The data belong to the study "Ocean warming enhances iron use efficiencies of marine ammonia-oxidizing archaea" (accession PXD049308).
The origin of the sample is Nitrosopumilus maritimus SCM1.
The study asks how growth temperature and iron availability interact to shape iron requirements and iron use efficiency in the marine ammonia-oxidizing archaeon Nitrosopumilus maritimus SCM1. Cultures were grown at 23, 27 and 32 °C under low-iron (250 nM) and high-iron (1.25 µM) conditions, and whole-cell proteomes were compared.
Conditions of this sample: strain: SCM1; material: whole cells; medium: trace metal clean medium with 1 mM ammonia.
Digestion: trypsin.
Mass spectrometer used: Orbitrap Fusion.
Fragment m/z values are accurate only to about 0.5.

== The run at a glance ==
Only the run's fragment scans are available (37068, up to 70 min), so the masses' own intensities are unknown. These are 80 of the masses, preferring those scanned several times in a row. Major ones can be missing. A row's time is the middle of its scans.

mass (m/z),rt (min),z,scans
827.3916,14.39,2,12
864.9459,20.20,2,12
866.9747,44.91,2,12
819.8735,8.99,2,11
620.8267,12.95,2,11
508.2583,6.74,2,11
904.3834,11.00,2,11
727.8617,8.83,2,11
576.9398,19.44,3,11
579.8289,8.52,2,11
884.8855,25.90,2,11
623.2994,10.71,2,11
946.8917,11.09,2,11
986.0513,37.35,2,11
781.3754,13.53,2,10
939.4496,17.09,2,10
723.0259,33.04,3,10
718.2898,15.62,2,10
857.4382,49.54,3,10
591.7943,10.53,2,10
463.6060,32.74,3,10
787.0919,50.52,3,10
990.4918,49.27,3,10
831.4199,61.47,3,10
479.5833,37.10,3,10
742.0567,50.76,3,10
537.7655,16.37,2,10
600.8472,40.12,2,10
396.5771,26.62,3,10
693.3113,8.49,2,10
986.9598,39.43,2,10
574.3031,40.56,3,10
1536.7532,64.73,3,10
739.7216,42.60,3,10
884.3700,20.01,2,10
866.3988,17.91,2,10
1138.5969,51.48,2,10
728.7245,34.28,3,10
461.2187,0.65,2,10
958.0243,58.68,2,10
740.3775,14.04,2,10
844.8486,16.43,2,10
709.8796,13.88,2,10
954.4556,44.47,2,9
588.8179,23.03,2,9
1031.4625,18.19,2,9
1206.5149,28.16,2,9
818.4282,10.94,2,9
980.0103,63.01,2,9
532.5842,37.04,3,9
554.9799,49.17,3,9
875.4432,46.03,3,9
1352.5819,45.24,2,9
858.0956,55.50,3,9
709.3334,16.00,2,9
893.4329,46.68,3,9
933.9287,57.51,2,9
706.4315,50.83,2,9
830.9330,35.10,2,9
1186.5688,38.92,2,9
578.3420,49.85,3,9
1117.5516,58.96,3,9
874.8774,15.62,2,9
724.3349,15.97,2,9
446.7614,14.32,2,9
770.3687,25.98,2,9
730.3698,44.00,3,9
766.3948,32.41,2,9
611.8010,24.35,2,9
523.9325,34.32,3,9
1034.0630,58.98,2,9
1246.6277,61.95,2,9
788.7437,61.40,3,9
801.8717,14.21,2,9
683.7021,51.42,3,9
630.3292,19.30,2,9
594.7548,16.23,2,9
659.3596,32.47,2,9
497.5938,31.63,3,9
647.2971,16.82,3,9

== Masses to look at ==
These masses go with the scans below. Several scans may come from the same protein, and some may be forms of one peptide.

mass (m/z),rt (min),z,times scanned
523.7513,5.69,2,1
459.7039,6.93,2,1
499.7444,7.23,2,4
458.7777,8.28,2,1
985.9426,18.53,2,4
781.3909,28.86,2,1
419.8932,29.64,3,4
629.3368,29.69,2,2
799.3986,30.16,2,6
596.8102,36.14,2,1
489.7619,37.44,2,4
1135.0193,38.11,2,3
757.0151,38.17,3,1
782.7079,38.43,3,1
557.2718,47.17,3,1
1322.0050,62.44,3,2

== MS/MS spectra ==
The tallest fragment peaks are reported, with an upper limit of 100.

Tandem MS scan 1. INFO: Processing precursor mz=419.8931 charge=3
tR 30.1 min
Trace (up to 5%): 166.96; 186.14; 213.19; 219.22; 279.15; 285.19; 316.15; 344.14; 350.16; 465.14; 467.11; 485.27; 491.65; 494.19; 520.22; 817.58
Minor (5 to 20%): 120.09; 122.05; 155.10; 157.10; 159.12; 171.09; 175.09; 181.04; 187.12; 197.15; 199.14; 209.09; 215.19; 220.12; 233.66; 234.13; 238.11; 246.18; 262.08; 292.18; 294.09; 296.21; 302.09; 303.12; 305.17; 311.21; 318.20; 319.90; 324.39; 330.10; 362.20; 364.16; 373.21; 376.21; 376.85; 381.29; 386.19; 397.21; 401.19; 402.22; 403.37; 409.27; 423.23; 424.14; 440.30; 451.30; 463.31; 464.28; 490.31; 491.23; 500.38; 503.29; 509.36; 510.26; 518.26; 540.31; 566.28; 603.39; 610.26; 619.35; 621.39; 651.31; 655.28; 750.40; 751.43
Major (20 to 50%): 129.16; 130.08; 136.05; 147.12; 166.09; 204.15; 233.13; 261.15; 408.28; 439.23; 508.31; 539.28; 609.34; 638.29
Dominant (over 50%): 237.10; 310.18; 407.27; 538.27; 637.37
Assignments: 129.16 y1-H2O, 136.05 immonium Y, 147.12 y1, 159.12 immonium W, 204.15 y3++, 209.09 a2, 237.10 b2, 292.18 y2-H2O, 310.18 y2, 407.27 y3, 408.28 y3 M+1, 423.23 b3, 424.14 b3 M+1, 490.31 y4-H2O, 508.31 y4, 509.36 y4 M+1, 520.22 b4-H2O, 538.27 b4, 539.28 b4 M+1, 619.35 b5-H2O, 621.39 y5, 637.37 b5, 638.29 b5 M+1, 750.40 b6, 751.43 b6 M+1
Suggested sequence: VHWDVLTPYK (confidence 99%)

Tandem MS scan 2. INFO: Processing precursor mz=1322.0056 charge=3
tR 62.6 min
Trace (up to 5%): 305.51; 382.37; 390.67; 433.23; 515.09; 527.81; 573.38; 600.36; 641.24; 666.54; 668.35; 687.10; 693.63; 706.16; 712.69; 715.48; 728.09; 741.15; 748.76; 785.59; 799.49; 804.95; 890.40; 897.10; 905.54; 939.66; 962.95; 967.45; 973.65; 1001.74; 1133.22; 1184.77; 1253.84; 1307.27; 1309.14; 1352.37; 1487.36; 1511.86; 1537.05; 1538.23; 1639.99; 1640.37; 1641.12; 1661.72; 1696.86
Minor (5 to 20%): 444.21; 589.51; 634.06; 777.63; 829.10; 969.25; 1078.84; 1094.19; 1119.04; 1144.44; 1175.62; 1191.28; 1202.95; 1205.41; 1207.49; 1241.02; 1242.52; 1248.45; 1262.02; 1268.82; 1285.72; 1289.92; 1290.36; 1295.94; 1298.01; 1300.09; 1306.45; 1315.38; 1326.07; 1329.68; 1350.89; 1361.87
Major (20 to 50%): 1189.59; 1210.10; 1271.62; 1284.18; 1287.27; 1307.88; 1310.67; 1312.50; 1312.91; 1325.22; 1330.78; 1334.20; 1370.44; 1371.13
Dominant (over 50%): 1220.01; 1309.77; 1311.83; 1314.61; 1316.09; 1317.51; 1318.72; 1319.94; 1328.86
Assignments: 573.38 b6, 668.35 b7-H2O, 890.40 b9, 905.54 y7, 1316.09 p-H2O+++, 1487.36 y26++, 1661.72 y14
Suggested sequence: LDGSSIIGFTSIDDSDLLLKPDPNTFAIIPWMTENK (confidence 90%)

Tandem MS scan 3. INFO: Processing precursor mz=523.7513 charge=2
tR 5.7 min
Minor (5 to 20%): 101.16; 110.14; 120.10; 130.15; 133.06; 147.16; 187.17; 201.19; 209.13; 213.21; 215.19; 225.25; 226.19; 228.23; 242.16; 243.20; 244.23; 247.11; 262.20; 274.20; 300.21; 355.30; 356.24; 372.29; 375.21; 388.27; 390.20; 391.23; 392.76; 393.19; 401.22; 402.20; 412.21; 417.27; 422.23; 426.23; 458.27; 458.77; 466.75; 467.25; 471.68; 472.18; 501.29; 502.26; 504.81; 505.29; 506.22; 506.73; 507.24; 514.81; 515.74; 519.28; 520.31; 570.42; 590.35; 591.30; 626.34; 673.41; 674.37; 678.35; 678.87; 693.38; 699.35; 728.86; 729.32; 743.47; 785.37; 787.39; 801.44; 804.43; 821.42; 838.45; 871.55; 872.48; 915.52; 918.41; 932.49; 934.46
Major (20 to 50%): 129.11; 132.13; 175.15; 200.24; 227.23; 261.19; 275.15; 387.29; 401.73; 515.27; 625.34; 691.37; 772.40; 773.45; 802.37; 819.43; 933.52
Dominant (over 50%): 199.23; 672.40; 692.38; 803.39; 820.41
Assignments: 101.16 a1, 175.15 y1, 242.16 b2-H2O, 243.20 b2-NH3, 274.20 y2, 375.21 b3, 387.29 b7++, 472.18 b4, 514.81 p-H2O++, 672.40 y6, 673.41 y6 M+1, 787.39 y7, 918.41 y8
Suggested sequence: KMDPGDEVR (confidence 98%)

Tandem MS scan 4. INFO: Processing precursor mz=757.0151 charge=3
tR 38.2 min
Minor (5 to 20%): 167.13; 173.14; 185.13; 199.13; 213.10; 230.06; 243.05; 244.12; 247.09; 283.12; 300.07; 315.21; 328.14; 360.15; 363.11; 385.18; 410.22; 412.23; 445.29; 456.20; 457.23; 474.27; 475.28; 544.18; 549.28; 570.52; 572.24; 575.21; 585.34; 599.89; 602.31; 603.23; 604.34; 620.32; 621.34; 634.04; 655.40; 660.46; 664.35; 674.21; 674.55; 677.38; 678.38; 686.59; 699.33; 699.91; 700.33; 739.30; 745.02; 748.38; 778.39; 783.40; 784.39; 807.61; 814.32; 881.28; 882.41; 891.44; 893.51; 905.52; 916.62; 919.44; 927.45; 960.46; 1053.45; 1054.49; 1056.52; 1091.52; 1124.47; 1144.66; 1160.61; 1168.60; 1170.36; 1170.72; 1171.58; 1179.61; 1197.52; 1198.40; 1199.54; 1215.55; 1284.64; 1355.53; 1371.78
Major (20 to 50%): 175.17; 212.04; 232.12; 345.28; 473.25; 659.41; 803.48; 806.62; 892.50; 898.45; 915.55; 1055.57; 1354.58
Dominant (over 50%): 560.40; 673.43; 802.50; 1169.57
Assignments: 175.17 y1, 232.12 y2, 345.28 y3, 385.18 b4-NH3, 445.29 a5, 456.20 b5-NH3, 473.25 b5 or y4, 560.40 y5, 602.31 b6-H2O, 620.32 b6, 655.40 y6-H2O, 673.43 y6, 686.59 y12++, 783.40 b7, 802.50 y7, 803.48 y7 M+1, 898.45 b8, 915.55 y8, 916.62 y8 M+1, 1354.58 b12, 1355.53 b12 M+1, 1371.78 y12
Suggested sequence: GTENAFYDPDDEIELSQLGR (confidence 99%)

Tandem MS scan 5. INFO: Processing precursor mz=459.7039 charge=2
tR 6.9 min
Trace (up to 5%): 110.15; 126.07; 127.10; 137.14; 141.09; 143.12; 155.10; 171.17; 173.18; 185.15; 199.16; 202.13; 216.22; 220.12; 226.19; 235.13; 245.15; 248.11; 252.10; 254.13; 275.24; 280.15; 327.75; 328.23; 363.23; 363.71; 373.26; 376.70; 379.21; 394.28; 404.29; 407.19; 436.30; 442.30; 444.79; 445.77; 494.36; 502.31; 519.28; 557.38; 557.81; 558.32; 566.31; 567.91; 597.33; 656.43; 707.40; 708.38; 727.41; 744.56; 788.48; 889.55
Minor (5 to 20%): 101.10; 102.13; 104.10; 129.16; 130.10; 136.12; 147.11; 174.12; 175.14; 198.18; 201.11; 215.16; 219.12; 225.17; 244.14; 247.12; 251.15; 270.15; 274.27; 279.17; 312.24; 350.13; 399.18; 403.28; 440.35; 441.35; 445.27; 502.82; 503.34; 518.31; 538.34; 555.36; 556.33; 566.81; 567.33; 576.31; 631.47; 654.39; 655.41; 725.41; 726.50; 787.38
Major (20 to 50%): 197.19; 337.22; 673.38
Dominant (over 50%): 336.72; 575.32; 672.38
Against scan 3, the neutral mass is about 128.09 Da lighter. Recurring here: that scan's y1, y2, y6 and y7. Shifted by that mass: that scan's b3 to 247.12 (b2 here).
Assignments: 175.14 y1, 219.12 a2, 247.12 b2, 274.27 y2, 336.72 y6++, 403.28 y3, 404.29 y3 M+1, 518.31 y4, 519.28 y4 M+1, 558.32 y5-NH3, 575.32 y5, 576.31 y5 M+1, 654.39 y6-H2O, 672.38 y6, 673.38 y6 M+1, 787.38 y7, 788.48 y7 M+1
Suggested sequence: MDPGDEVR (confidence 99%)

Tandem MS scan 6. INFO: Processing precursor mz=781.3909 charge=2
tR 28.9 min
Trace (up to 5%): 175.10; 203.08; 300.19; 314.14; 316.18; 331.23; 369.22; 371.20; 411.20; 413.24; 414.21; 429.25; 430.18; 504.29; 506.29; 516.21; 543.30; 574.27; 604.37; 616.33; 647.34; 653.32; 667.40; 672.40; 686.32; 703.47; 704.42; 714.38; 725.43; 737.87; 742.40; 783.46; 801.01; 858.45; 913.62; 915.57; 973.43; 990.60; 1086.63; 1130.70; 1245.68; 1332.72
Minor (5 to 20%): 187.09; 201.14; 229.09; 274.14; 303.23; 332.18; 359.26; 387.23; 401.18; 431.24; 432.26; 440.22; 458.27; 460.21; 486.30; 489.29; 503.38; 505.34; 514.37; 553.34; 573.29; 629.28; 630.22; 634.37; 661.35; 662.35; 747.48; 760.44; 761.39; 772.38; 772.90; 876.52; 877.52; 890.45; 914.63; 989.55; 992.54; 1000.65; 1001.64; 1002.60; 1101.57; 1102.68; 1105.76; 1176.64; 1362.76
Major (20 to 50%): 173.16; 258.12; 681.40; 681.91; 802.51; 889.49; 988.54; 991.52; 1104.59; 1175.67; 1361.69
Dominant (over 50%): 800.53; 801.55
Assignments: 173.16 a2, 201.14 b2, 258.12 b3, 303.23 y2, 359.26 a4, 369.22 b4-H2O, 387.23 b4, 401.18 y3-NH3, 440.22 b5-H2O, 458.27 b5, 505.34 y4, 506.29 y4 M+1, 543.30 a6, 553.34 b6-H2O, 616.33 y5-H2O, 634.37 y5, 681.40 y12++, 686.32 b7, 747.48 y6, 772.38 p-H2O++, 858.45 y7-H2O, 876.52 y7, 877.52 y7 M+1, 973.43 y8-H2O, 991.52 y8, 992.54 y8 M+1, 1086.63 y9-H2O, 1104.59 y9, 1105.76 y9 M+1, 1175.67 y10, 1176.64 y10 M+1, 1361.69 y12, 1362.76 y12 M+1
Suggested sequence: SLGEALDELESDRK (confidence 99%)

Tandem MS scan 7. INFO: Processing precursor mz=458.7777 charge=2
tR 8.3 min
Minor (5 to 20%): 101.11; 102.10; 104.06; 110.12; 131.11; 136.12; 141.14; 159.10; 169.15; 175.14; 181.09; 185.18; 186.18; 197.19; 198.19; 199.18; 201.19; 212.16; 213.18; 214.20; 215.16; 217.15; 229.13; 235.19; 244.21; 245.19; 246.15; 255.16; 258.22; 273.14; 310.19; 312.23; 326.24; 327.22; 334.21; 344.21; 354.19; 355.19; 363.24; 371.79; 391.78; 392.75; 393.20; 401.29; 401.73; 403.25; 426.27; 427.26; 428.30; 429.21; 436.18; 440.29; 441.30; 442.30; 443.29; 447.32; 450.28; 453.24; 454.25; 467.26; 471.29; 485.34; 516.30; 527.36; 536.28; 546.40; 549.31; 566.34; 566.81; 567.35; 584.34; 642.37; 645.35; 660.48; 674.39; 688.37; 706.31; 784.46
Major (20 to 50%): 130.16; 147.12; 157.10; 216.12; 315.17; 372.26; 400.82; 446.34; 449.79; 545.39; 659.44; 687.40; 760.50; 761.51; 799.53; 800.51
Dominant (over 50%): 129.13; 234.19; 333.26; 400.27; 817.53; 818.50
Assignments: 129.13 a2, 147.12 y1, 157.10 b2, 234.19 y2, 258.22 b3, 333.26 y3, 354.19 b4-H2O, 355.19 b4-NH3, 372.26 b4, 428.30 y4-H2O, 446.34 y4, 447.32 y4 M+1, 449.79 p-H2O++, 453.24 b5-H2O, 471.29 b5, 527.36 y5-H2O, 545.39 y5, 546.40 y5 M+1, 566.34 b6-H2O, 584.34 b6, 642.37 y6-NH3, 659.44 y6, 660.48 y6 M+1, 760.50 y7, 817.53 y8, 818.50 y8 M+1
Suggested sequence: VGTNVIVSK (confidence 99%)

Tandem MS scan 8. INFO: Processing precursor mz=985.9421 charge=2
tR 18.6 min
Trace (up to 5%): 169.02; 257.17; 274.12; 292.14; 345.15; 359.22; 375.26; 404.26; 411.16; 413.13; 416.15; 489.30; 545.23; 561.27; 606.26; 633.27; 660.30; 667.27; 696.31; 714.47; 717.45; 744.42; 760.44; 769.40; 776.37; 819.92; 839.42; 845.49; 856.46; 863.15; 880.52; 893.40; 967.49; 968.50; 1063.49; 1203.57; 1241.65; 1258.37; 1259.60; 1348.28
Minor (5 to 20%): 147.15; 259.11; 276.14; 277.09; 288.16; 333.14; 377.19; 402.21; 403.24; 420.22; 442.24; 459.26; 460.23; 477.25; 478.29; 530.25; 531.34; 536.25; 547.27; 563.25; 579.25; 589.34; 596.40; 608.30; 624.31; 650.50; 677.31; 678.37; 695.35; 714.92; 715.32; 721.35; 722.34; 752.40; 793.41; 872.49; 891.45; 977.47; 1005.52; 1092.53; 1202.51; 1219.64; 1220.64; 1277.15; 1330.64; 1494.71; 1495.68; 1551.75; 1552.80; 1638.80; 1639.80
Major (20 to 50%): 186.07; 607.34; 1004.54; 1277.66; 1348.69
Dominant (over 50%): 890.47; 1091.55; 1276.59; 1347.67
Assignments: 147.15 y1, 169.02 b2-NH3, 186.07 b2, 259.11 y2-NH3, 276.14 y2, 333.14 b3, 359.22 y3-H2O, 377.19 y3, 402.21 b4-H2O, 420.22 b4, 459.26 b5-H2O, 460.23 b5-NH3, 477.25 b5, 478.29 y4, 589.34 y5-H2O, 596.40 a6, 606.26 b6-H2O, 607.34 y5, 608.30 y5 M+1, 624.31 b6, 667.27 a7, 677.31 b7-H2O, 678.37 b7-NH3, 695.35 b7, 696.31 b7 M+1, 722.34 y6, 752.40 b8, 793.41 y7, 819.92 y16++, 872.49 y8-H2O, 880.52 b9, 890.47 y8, 891.45 y8 M+1, 893.40 y17++, 967.49 b10, 1004.54 y9, 1005.52 y9 M+1, 1063.49 b11-H2O, 1091.55 y10, 1092.53 y10 M+1, 1202.51 y11-NH3, 1203.57 y11-NH3 M+1, 1219.64 y11, 1220.64 y11 M+1, 1259.60 y12-NH3, 1276.59 y12, 1330.64 y13-NH3, 1347.67 y13, 1494.71 y14, 1495.68 y14 M+1, 1551.75 y15, 1552.80 y15 M+1, 1638.80 y16, 1639.80 y16 M+1
Suggested sequence: ANFSGFAGQSNPADETTEK (confidence 99%)

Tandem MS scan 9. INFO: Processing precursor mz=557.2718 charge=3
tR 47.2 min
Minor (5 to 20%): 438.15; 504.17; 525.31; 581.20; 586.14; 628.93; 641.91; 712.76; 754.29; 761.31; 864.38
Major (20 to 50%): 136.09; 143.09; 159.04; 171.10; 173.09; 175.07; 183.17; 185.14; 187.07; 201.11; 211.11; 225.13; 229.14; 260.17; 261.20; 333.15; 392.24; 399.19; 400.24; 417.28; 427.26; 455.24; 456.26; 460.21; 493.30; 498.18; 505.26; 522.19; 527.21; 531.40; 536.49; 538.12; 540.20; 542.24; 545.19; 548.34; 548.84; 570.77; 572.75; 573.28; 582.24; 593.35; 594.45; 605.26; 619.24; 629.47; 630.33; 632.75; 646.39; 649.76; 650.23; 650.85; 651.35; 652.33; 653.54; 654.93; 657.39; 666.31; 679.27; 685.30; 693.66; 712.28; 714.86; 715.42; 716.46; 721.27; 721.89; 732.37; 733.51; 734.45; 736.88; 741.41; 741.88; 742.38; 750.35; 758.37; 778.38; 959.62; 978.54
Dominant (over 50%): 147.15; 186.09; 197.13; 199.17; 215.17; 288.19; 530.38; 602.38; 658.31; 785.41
Assignments: 147.15 y1, 171.10 b2-H2O, 260.17 y2, 522.19 y4, 619.24 y10++, 651.35 y5, 741.41 y12++, 750.35 y6, 978.54 y8
Suggested sequence: TSDEMKDLVEDFIK (confidence 90%)

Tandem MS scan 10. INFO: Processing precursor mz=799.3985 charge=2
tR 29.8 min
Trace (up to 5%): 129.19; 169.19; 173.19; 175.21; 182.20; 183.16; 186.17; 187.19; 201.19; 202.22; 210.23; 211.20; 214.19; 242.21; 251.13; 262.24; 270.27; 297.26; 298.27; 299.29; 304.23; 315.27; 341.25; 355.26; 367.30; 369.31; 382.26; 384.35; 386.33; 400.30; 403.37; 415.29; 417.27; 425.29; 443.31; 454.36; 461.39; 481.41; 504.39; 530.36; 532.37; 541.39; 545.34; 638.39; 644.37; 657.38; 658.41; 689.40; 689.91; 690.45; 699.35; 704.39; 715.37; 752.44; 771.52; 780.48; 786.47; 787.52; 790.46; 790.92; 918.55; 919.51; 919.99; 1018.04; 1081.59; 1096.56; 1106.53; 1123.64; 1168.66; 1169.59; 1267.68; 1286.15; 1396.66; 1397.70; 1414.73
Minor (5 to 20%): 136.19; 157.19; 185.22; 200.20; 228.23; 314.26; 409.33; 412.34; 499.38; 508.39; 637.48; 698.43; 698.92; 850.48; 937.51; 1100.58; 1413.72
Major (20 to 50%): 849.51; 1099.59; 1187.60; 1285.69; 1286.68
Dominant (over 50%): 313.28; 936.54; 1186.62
Assignments: 136.19 immonium Y, 157.19 a2 or y1-H2O, 175.21 y1, 185.22 b2, 262.24 y2, 313.28 b3, 384.35 a4, 409.33 y3, 412.34 b4, 425.29 y7++, 481.41 b5-H2O, 499.38 b5, 508.39 y4, 637.48 y5, 638.39 y5 M+1, 644.37 b6-H2O, 698.43 y12-H2O++, 752.44 y6, 790.46 p-H2O++, 849.51 y7, 850.48 y7 M+1, 918.55 y8-H2O, 936.54 y8, 937.51 y8 M+1, 1081.59 y9-H2O, 1099.59 y9, 1100.58 y9 M+1, 1168.66 y10-H2O, 1186.62 y10, 1187.60 y10 M+1, 1267.68 y11-H2O, 1285.69 y11, 1396.66 y12-NH3, 1397.70 y12-NH3 M+1, 1413.72 y12, 1414.73 y12 M+1
Suggested sequence: AIQVSYSPDEVFSR (confidence 99%)

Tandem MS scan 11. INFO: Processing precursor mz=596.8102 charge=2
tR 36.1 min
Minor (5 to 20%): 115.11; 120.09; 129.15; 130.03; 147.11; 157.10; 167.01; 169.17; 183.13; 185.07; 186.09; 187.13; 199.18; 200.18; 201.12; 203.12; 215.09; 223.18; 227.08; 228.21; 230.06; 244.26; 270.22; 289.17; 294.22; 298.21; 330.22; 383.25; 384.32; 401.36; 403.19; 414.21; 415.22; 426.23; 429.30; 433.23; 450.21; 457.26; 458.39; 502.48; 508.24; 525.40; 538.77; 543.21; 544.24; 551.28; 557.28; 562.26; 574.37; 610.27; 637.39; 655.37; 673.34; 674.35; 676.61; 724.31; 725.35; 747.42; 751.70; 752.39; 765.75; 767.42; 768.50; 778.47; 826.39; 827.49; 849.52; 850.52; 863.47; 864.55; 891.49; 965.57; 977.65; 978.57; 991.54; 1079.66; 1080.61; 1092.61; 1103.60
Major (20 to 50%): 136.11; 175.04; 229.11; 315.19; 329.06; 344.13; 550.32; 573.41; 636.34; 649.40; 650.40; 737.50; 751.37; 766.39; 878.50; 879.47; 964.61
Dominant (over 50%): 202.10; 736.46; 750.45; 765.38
Assignments: 120.09 immonium F, 157.10 y1-H2O, 175.04 y1, 185.07 b2-NH3, 202.10 b2, 298.21 b3-NH3, 315.19 b3, 383.25 y5++, 433.23 y3-NH3, 450.21 y3, 557.28 b5, 636.34 y4, 637.39 y4 M+1, 725.35 b6-H2O, 747.42 y5-H2O, 765.38 y5, 878.50 y6, 991.54 y7
Suggested sequence: SNLIEWQFR (confidence 99%)

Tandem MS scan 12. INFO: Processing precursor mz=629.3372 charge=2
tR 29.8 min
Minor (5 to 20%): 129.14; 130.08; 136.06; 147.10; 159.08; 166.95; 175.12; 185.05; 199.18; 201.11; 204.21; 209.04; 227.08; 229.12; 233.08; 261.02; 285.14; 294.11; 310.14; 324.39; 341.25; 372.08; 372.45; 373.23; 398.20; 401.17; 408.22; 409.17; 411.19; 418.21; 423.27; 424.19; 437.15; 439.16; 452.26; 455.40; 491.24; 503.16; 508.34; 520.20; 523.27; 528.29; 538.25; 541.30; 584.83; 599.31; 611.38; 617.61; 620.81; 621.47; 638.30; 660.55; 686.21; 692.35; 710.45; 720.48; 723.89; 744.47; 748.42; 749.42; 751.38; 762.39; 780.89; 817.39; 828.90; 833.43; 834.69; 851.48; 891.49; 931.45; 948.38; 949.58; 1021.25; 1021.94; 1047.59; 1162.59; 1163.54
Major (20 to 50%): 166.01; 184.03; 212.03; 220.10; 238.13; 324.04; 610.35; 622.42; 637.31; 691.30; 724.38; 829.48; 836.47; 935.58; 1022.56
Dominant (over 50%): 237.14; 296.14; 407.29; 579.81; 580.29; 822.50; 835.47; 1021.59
The same neutral mass as scan 1, at another charge and at about the same time. Recurring here: scan 1's b3, b4, b5, y1, y2, y3, y4 and y5.
Assignments: 129.14 y1-H2O, 136.06 immonium Y, 147.10 y1, 159.08 immonium W, 237.14 b2, 310.14 y2, 407.29 y3, 408.22 y3 M+1, 418.21 y7++, 423.27 b3, 491.24 y4-NH3, 508.34 y4, 520.20 b4-H2O, 538.25 b4, 579.81 y9++, 621.47 y5, 637.31 b5, 638.30 b5 M+1, 720.48 y6, 817.39 y7-H2O, 833.43 b7-H2O, 835.47 y7, 836.47 y7 M+1, 851.48 b7, 948.38 b8, 1021.59 y8
Suggested sequence: VHWDVLTPYK (confidence 99%)

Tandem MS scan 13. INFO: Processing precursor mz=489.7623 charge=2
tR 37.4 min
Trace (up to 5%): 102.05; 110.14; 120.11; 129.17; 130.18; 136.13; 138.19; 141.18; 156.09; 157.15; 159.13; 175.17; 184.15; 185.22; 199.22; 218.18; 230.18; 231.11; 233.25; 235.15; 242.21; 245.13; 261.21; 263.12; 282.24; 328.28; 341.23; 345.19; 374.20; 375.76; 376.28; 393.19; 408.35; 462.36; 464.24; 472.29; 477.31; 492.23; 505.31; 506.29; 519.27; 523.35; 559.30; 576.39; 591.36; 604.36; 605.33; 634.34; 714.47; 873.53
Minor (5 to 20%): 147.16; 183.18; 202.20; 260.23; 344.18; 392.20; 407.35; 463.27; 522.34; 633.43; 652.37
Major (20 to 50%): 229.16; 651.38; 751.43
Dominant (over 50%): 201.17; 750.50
Against scan 9, this peptide measures about 691.28 Da lighter. The peaks in common include scan 9's y1, y2, y4, y5 and y6.
Assignments: 120.11 immonium F, 129.17 y1-H2O, 147.16 y1, 201.17 a2, 229.16 b2, 260.23 y2, 328.28 b3, 407.35 y3, 408.35 y3 M+1, 505.31 y4-NH3, 522.34 y4, 523.35 y4 M+1, 633.43 y5-H2O, 651.38 y5, 652.37 y5 M+1, 750.50 y6, 751.43 y6 M+1
Suggested sequence: DLVEDFIK (confidence 99%)

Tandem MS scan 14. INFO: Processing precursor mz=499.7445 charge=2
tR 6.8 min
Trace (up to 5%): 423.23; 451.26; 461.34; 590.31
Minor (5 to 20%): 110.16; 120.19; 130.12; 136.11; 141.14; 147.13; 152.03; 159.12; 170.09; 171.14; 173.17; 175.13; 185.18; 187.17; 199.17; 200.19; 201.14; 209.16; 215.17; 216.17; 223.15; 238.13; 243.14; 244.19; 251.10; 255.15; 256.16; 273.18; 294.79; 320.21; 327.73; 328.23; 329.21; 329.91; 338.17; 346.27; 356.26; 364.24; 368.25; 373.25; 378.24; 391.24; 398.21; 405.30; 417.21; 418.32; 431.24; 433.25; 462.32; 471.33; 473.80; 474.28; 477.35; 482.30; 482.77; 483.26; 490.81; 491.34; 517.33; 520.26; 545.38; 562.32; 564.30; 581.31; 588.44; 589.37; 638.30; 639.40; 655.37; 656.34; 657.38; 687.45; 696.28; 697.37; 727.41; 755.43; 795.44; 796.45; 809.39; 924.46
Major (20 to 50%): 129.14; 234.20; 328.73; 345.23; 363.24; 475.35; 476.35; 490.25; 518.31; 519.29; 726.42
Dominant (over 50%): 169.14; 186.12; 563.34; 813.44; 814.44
Assignments: 129.14 y1-H2O, 136.11 immonium Y, 147.13 y1, 169.14 b2-NH3, 186.12 b2, 216.17 y2-H2O, 234.20 y2, 255.15 b3-H2O, 256.16 b3-NH3, 273.18 b3, 345.23 y3-H2O, 363.24 y3, 364.24 y3 M+1, 476.35 y4, 477.35 y4 M+1, 490.81 p-H2O++, 545.38 y5-H2O, 563.34 y5, 564.30 y5 M+1, 726.42 y6, 727.41 y6 M+1, 795.44 y7-H2O, 813.44 y7, 814.44 y7 M+1, 924.46 y8-NH3
Suggested sequence: GQSYSIESK (confidence 99%)

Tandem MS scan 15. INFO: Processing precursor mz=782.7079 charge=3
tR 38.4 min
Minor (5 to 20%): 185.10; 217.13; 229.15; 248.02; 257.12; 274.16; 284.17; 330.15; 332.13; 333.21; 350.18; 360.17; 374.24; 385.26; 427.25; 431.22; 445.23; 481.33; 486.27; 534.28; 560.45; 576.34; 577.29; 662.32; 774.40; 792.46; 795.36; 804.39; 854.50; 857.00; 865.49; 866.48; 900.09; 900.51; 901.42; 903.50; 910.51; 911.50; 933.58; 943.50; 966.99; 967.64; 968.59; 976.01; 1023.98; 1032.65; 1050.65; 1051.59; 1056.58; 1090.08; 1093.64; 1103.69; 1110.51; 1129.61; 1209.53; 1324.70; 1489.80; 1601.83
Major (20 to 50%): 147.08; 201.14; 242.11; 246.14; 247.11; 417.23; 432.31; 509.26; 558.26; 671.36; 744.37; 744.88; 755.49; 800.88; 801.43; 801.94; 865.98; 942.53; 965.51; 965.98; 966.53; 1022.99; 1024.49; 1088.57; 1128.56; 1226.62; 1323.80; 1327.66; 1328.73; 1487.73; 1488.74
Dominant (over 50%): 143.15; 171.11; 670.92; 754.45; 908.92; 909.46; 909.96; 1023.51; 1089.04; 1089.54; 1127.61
Assignments: 143.15 a2, 147.08 y1, 171.11 b2, 229.15 y2-NH3, 246.14 y2, 274.16 a3, 284.17 b3-H2O, 417.23 b4, 427.25 y7++, 432.31 y3, 560.45 y4, 744.37 y12++, 754.45 y6, 755.49 y6 M+1, 800.88 y13++, 865.49 y14++, 908.92 y15++, 965.51 y16++, 1022.99 y17++, 1088.57 y18++, 1110.51 y9-NH3, 1127.61 y9, 1128.56 y9 M+1, 1226.62 y10, 1327.66 y11, 1328.73 y11 M+1, 1487.73 y12, 1488.74 y12 M+1
Suggested sequence: AVMDISEIC[+57.0215]TVC[+57.0215]NVGHQWVK (confidence 99%)

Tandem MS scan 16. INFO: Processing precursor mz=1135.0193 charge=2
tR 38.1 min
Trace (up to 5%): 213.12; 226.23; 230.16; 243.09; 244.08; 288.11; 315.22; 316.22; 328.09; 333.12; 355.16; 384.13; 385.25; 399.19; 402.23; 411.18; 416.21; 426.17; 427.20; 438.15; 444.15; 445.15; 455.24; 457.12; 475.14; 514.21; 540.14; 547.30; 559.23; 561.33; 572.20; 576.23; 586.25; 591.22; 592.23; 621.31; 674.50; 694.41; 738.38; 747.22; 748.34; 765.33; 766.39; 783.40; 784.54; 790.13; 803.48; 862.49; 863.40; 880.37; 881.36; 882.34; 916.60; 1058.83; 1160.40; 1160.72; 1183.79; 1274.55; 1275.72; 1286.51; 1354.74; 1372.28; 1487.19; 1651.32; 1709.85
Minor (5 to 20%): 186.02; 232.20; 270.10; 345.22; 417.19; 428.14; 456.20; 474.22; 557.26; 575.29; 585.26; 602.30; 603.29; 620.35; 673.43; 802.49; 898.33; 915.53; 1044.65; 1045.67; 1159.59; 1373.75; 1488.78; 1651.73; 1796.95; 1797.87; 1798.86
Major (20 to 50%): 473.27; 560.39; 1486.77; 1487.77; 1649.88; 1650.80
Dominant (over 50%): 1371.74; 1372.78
Same neutral mass as scan 4, at another charge and at about the same time. Recurring here: scan 4's b8, y2, y3, y5, y6, y7, y8 and y12.
Assignments: 232.20 y2, 270.10 b3-H2O, 288.11 b3, 345.22 y3, 384.13 b4-H2O, 385.25 b4-NH3, 402.23 b4, 456.20 b5-NH3, 457.12 b5-NH3 M+1, 473.27 b5 or y4, 560.39 y5, 561.33 y5 M+1, 602.30 b6-H2O, 603.29 b6-NH3, 620.35 b6, 621.31 b6 M+1, 673.43 y6, 674.50 y6 M+1, 765.33 b7-H2O, 766.39 b7-NH3, 783.40 b7, 802.49 y7, 803.48 y7 M+1, 880.37 b8-H2O, 898.33 b8, 915.53 y8, 916.60 y8 M+1, 1044.65 y9, 1045.67 y9 M+1, 1159.59 y10, 1160.40 y10 M+1, 1371.74 y12, 1486.77 y13, 1649.88 y14, 1650.80 y14 M+1, 1709.85 b15, 1796.95 y15, 1797.87 y15 M+1
Suggested sequence: GTENAFYDPDDEIELSQLGR (confidence 98%)

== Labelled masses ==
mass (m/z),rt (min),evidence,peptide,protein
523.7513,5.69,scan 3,KMDPGDEVR,Glutamine synthetase (A9A3Y6)
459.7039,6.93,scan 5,MDPGDEVR,Glutamine synthetase (A9A3Y6)
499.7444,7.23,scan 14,GQSYSIESK,Glutamine synthetase (A9A3Y6)
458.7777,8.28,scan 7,VGTNVIVSK,Uncharacterized protein (A9A495)
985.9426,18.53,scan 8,ANFSGFAGQSNPADETTEK,Uncharacterized protein (A9A495)
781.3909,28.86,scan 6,SLGEALDELESDRK,Glutamine synthetase (A9A3Y6)
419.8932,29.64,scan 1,VHWDVLTPYK,Glutamine synthetase (A9A3Y6)
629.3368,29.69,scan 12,VHWDVLTPYK,Glutamine synthetase (A9A3Y6)
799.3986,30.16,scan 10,AIQVSYSPDEVFSR,Glutamine synthetase (A9A3Y6)
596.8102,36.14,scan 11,SNLIEWQFR,Uncharacterized protein (A9A495)
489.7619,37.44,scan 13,DLVEDFIK,Uncharacterized protein (A9A495)
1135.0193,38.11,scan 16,GTENAFYDPDDEIELSQLGR,Glutamine synthetase (A9A3Y6)
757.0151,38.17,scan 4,GTENAFYDPDDEIELSQLGR,Glutamine synthetase (A9A3Y6)
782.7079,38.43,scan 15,AVMDISEIC[+57.0215]TVC[+57.0215]NVGHQWVK,Uncharacterized protein (A9A495)
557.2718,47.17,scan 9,TSDEMKDLVEDFIK,Uncharacterized protein (A9A495)
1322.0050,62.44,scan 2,LDGSSIIGFTSIDDSDLLLKPDPNTFAIIPWMTENK,Glutamine synthetase (A9A3Y6)

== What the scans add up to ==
- Scans 1, 2, 3, 4, 5, 6, 10, 12, 14 and 16: 8 peptides of Glutamine synthetase (Nmar_1790, A9A3Y6). These scans cover residues 14-27, 69-104, 158-176, 294-313, 407-415 and 437-450 of its 490 residues.
- Scans 7, 8, 9, 11, 13 and 15: 6 peptides of Uncharacterized protein (Nmar_0688, A9A495). These scans cover residues 4-17, 34-51, 85-104 and 148-166 of its 170 residues.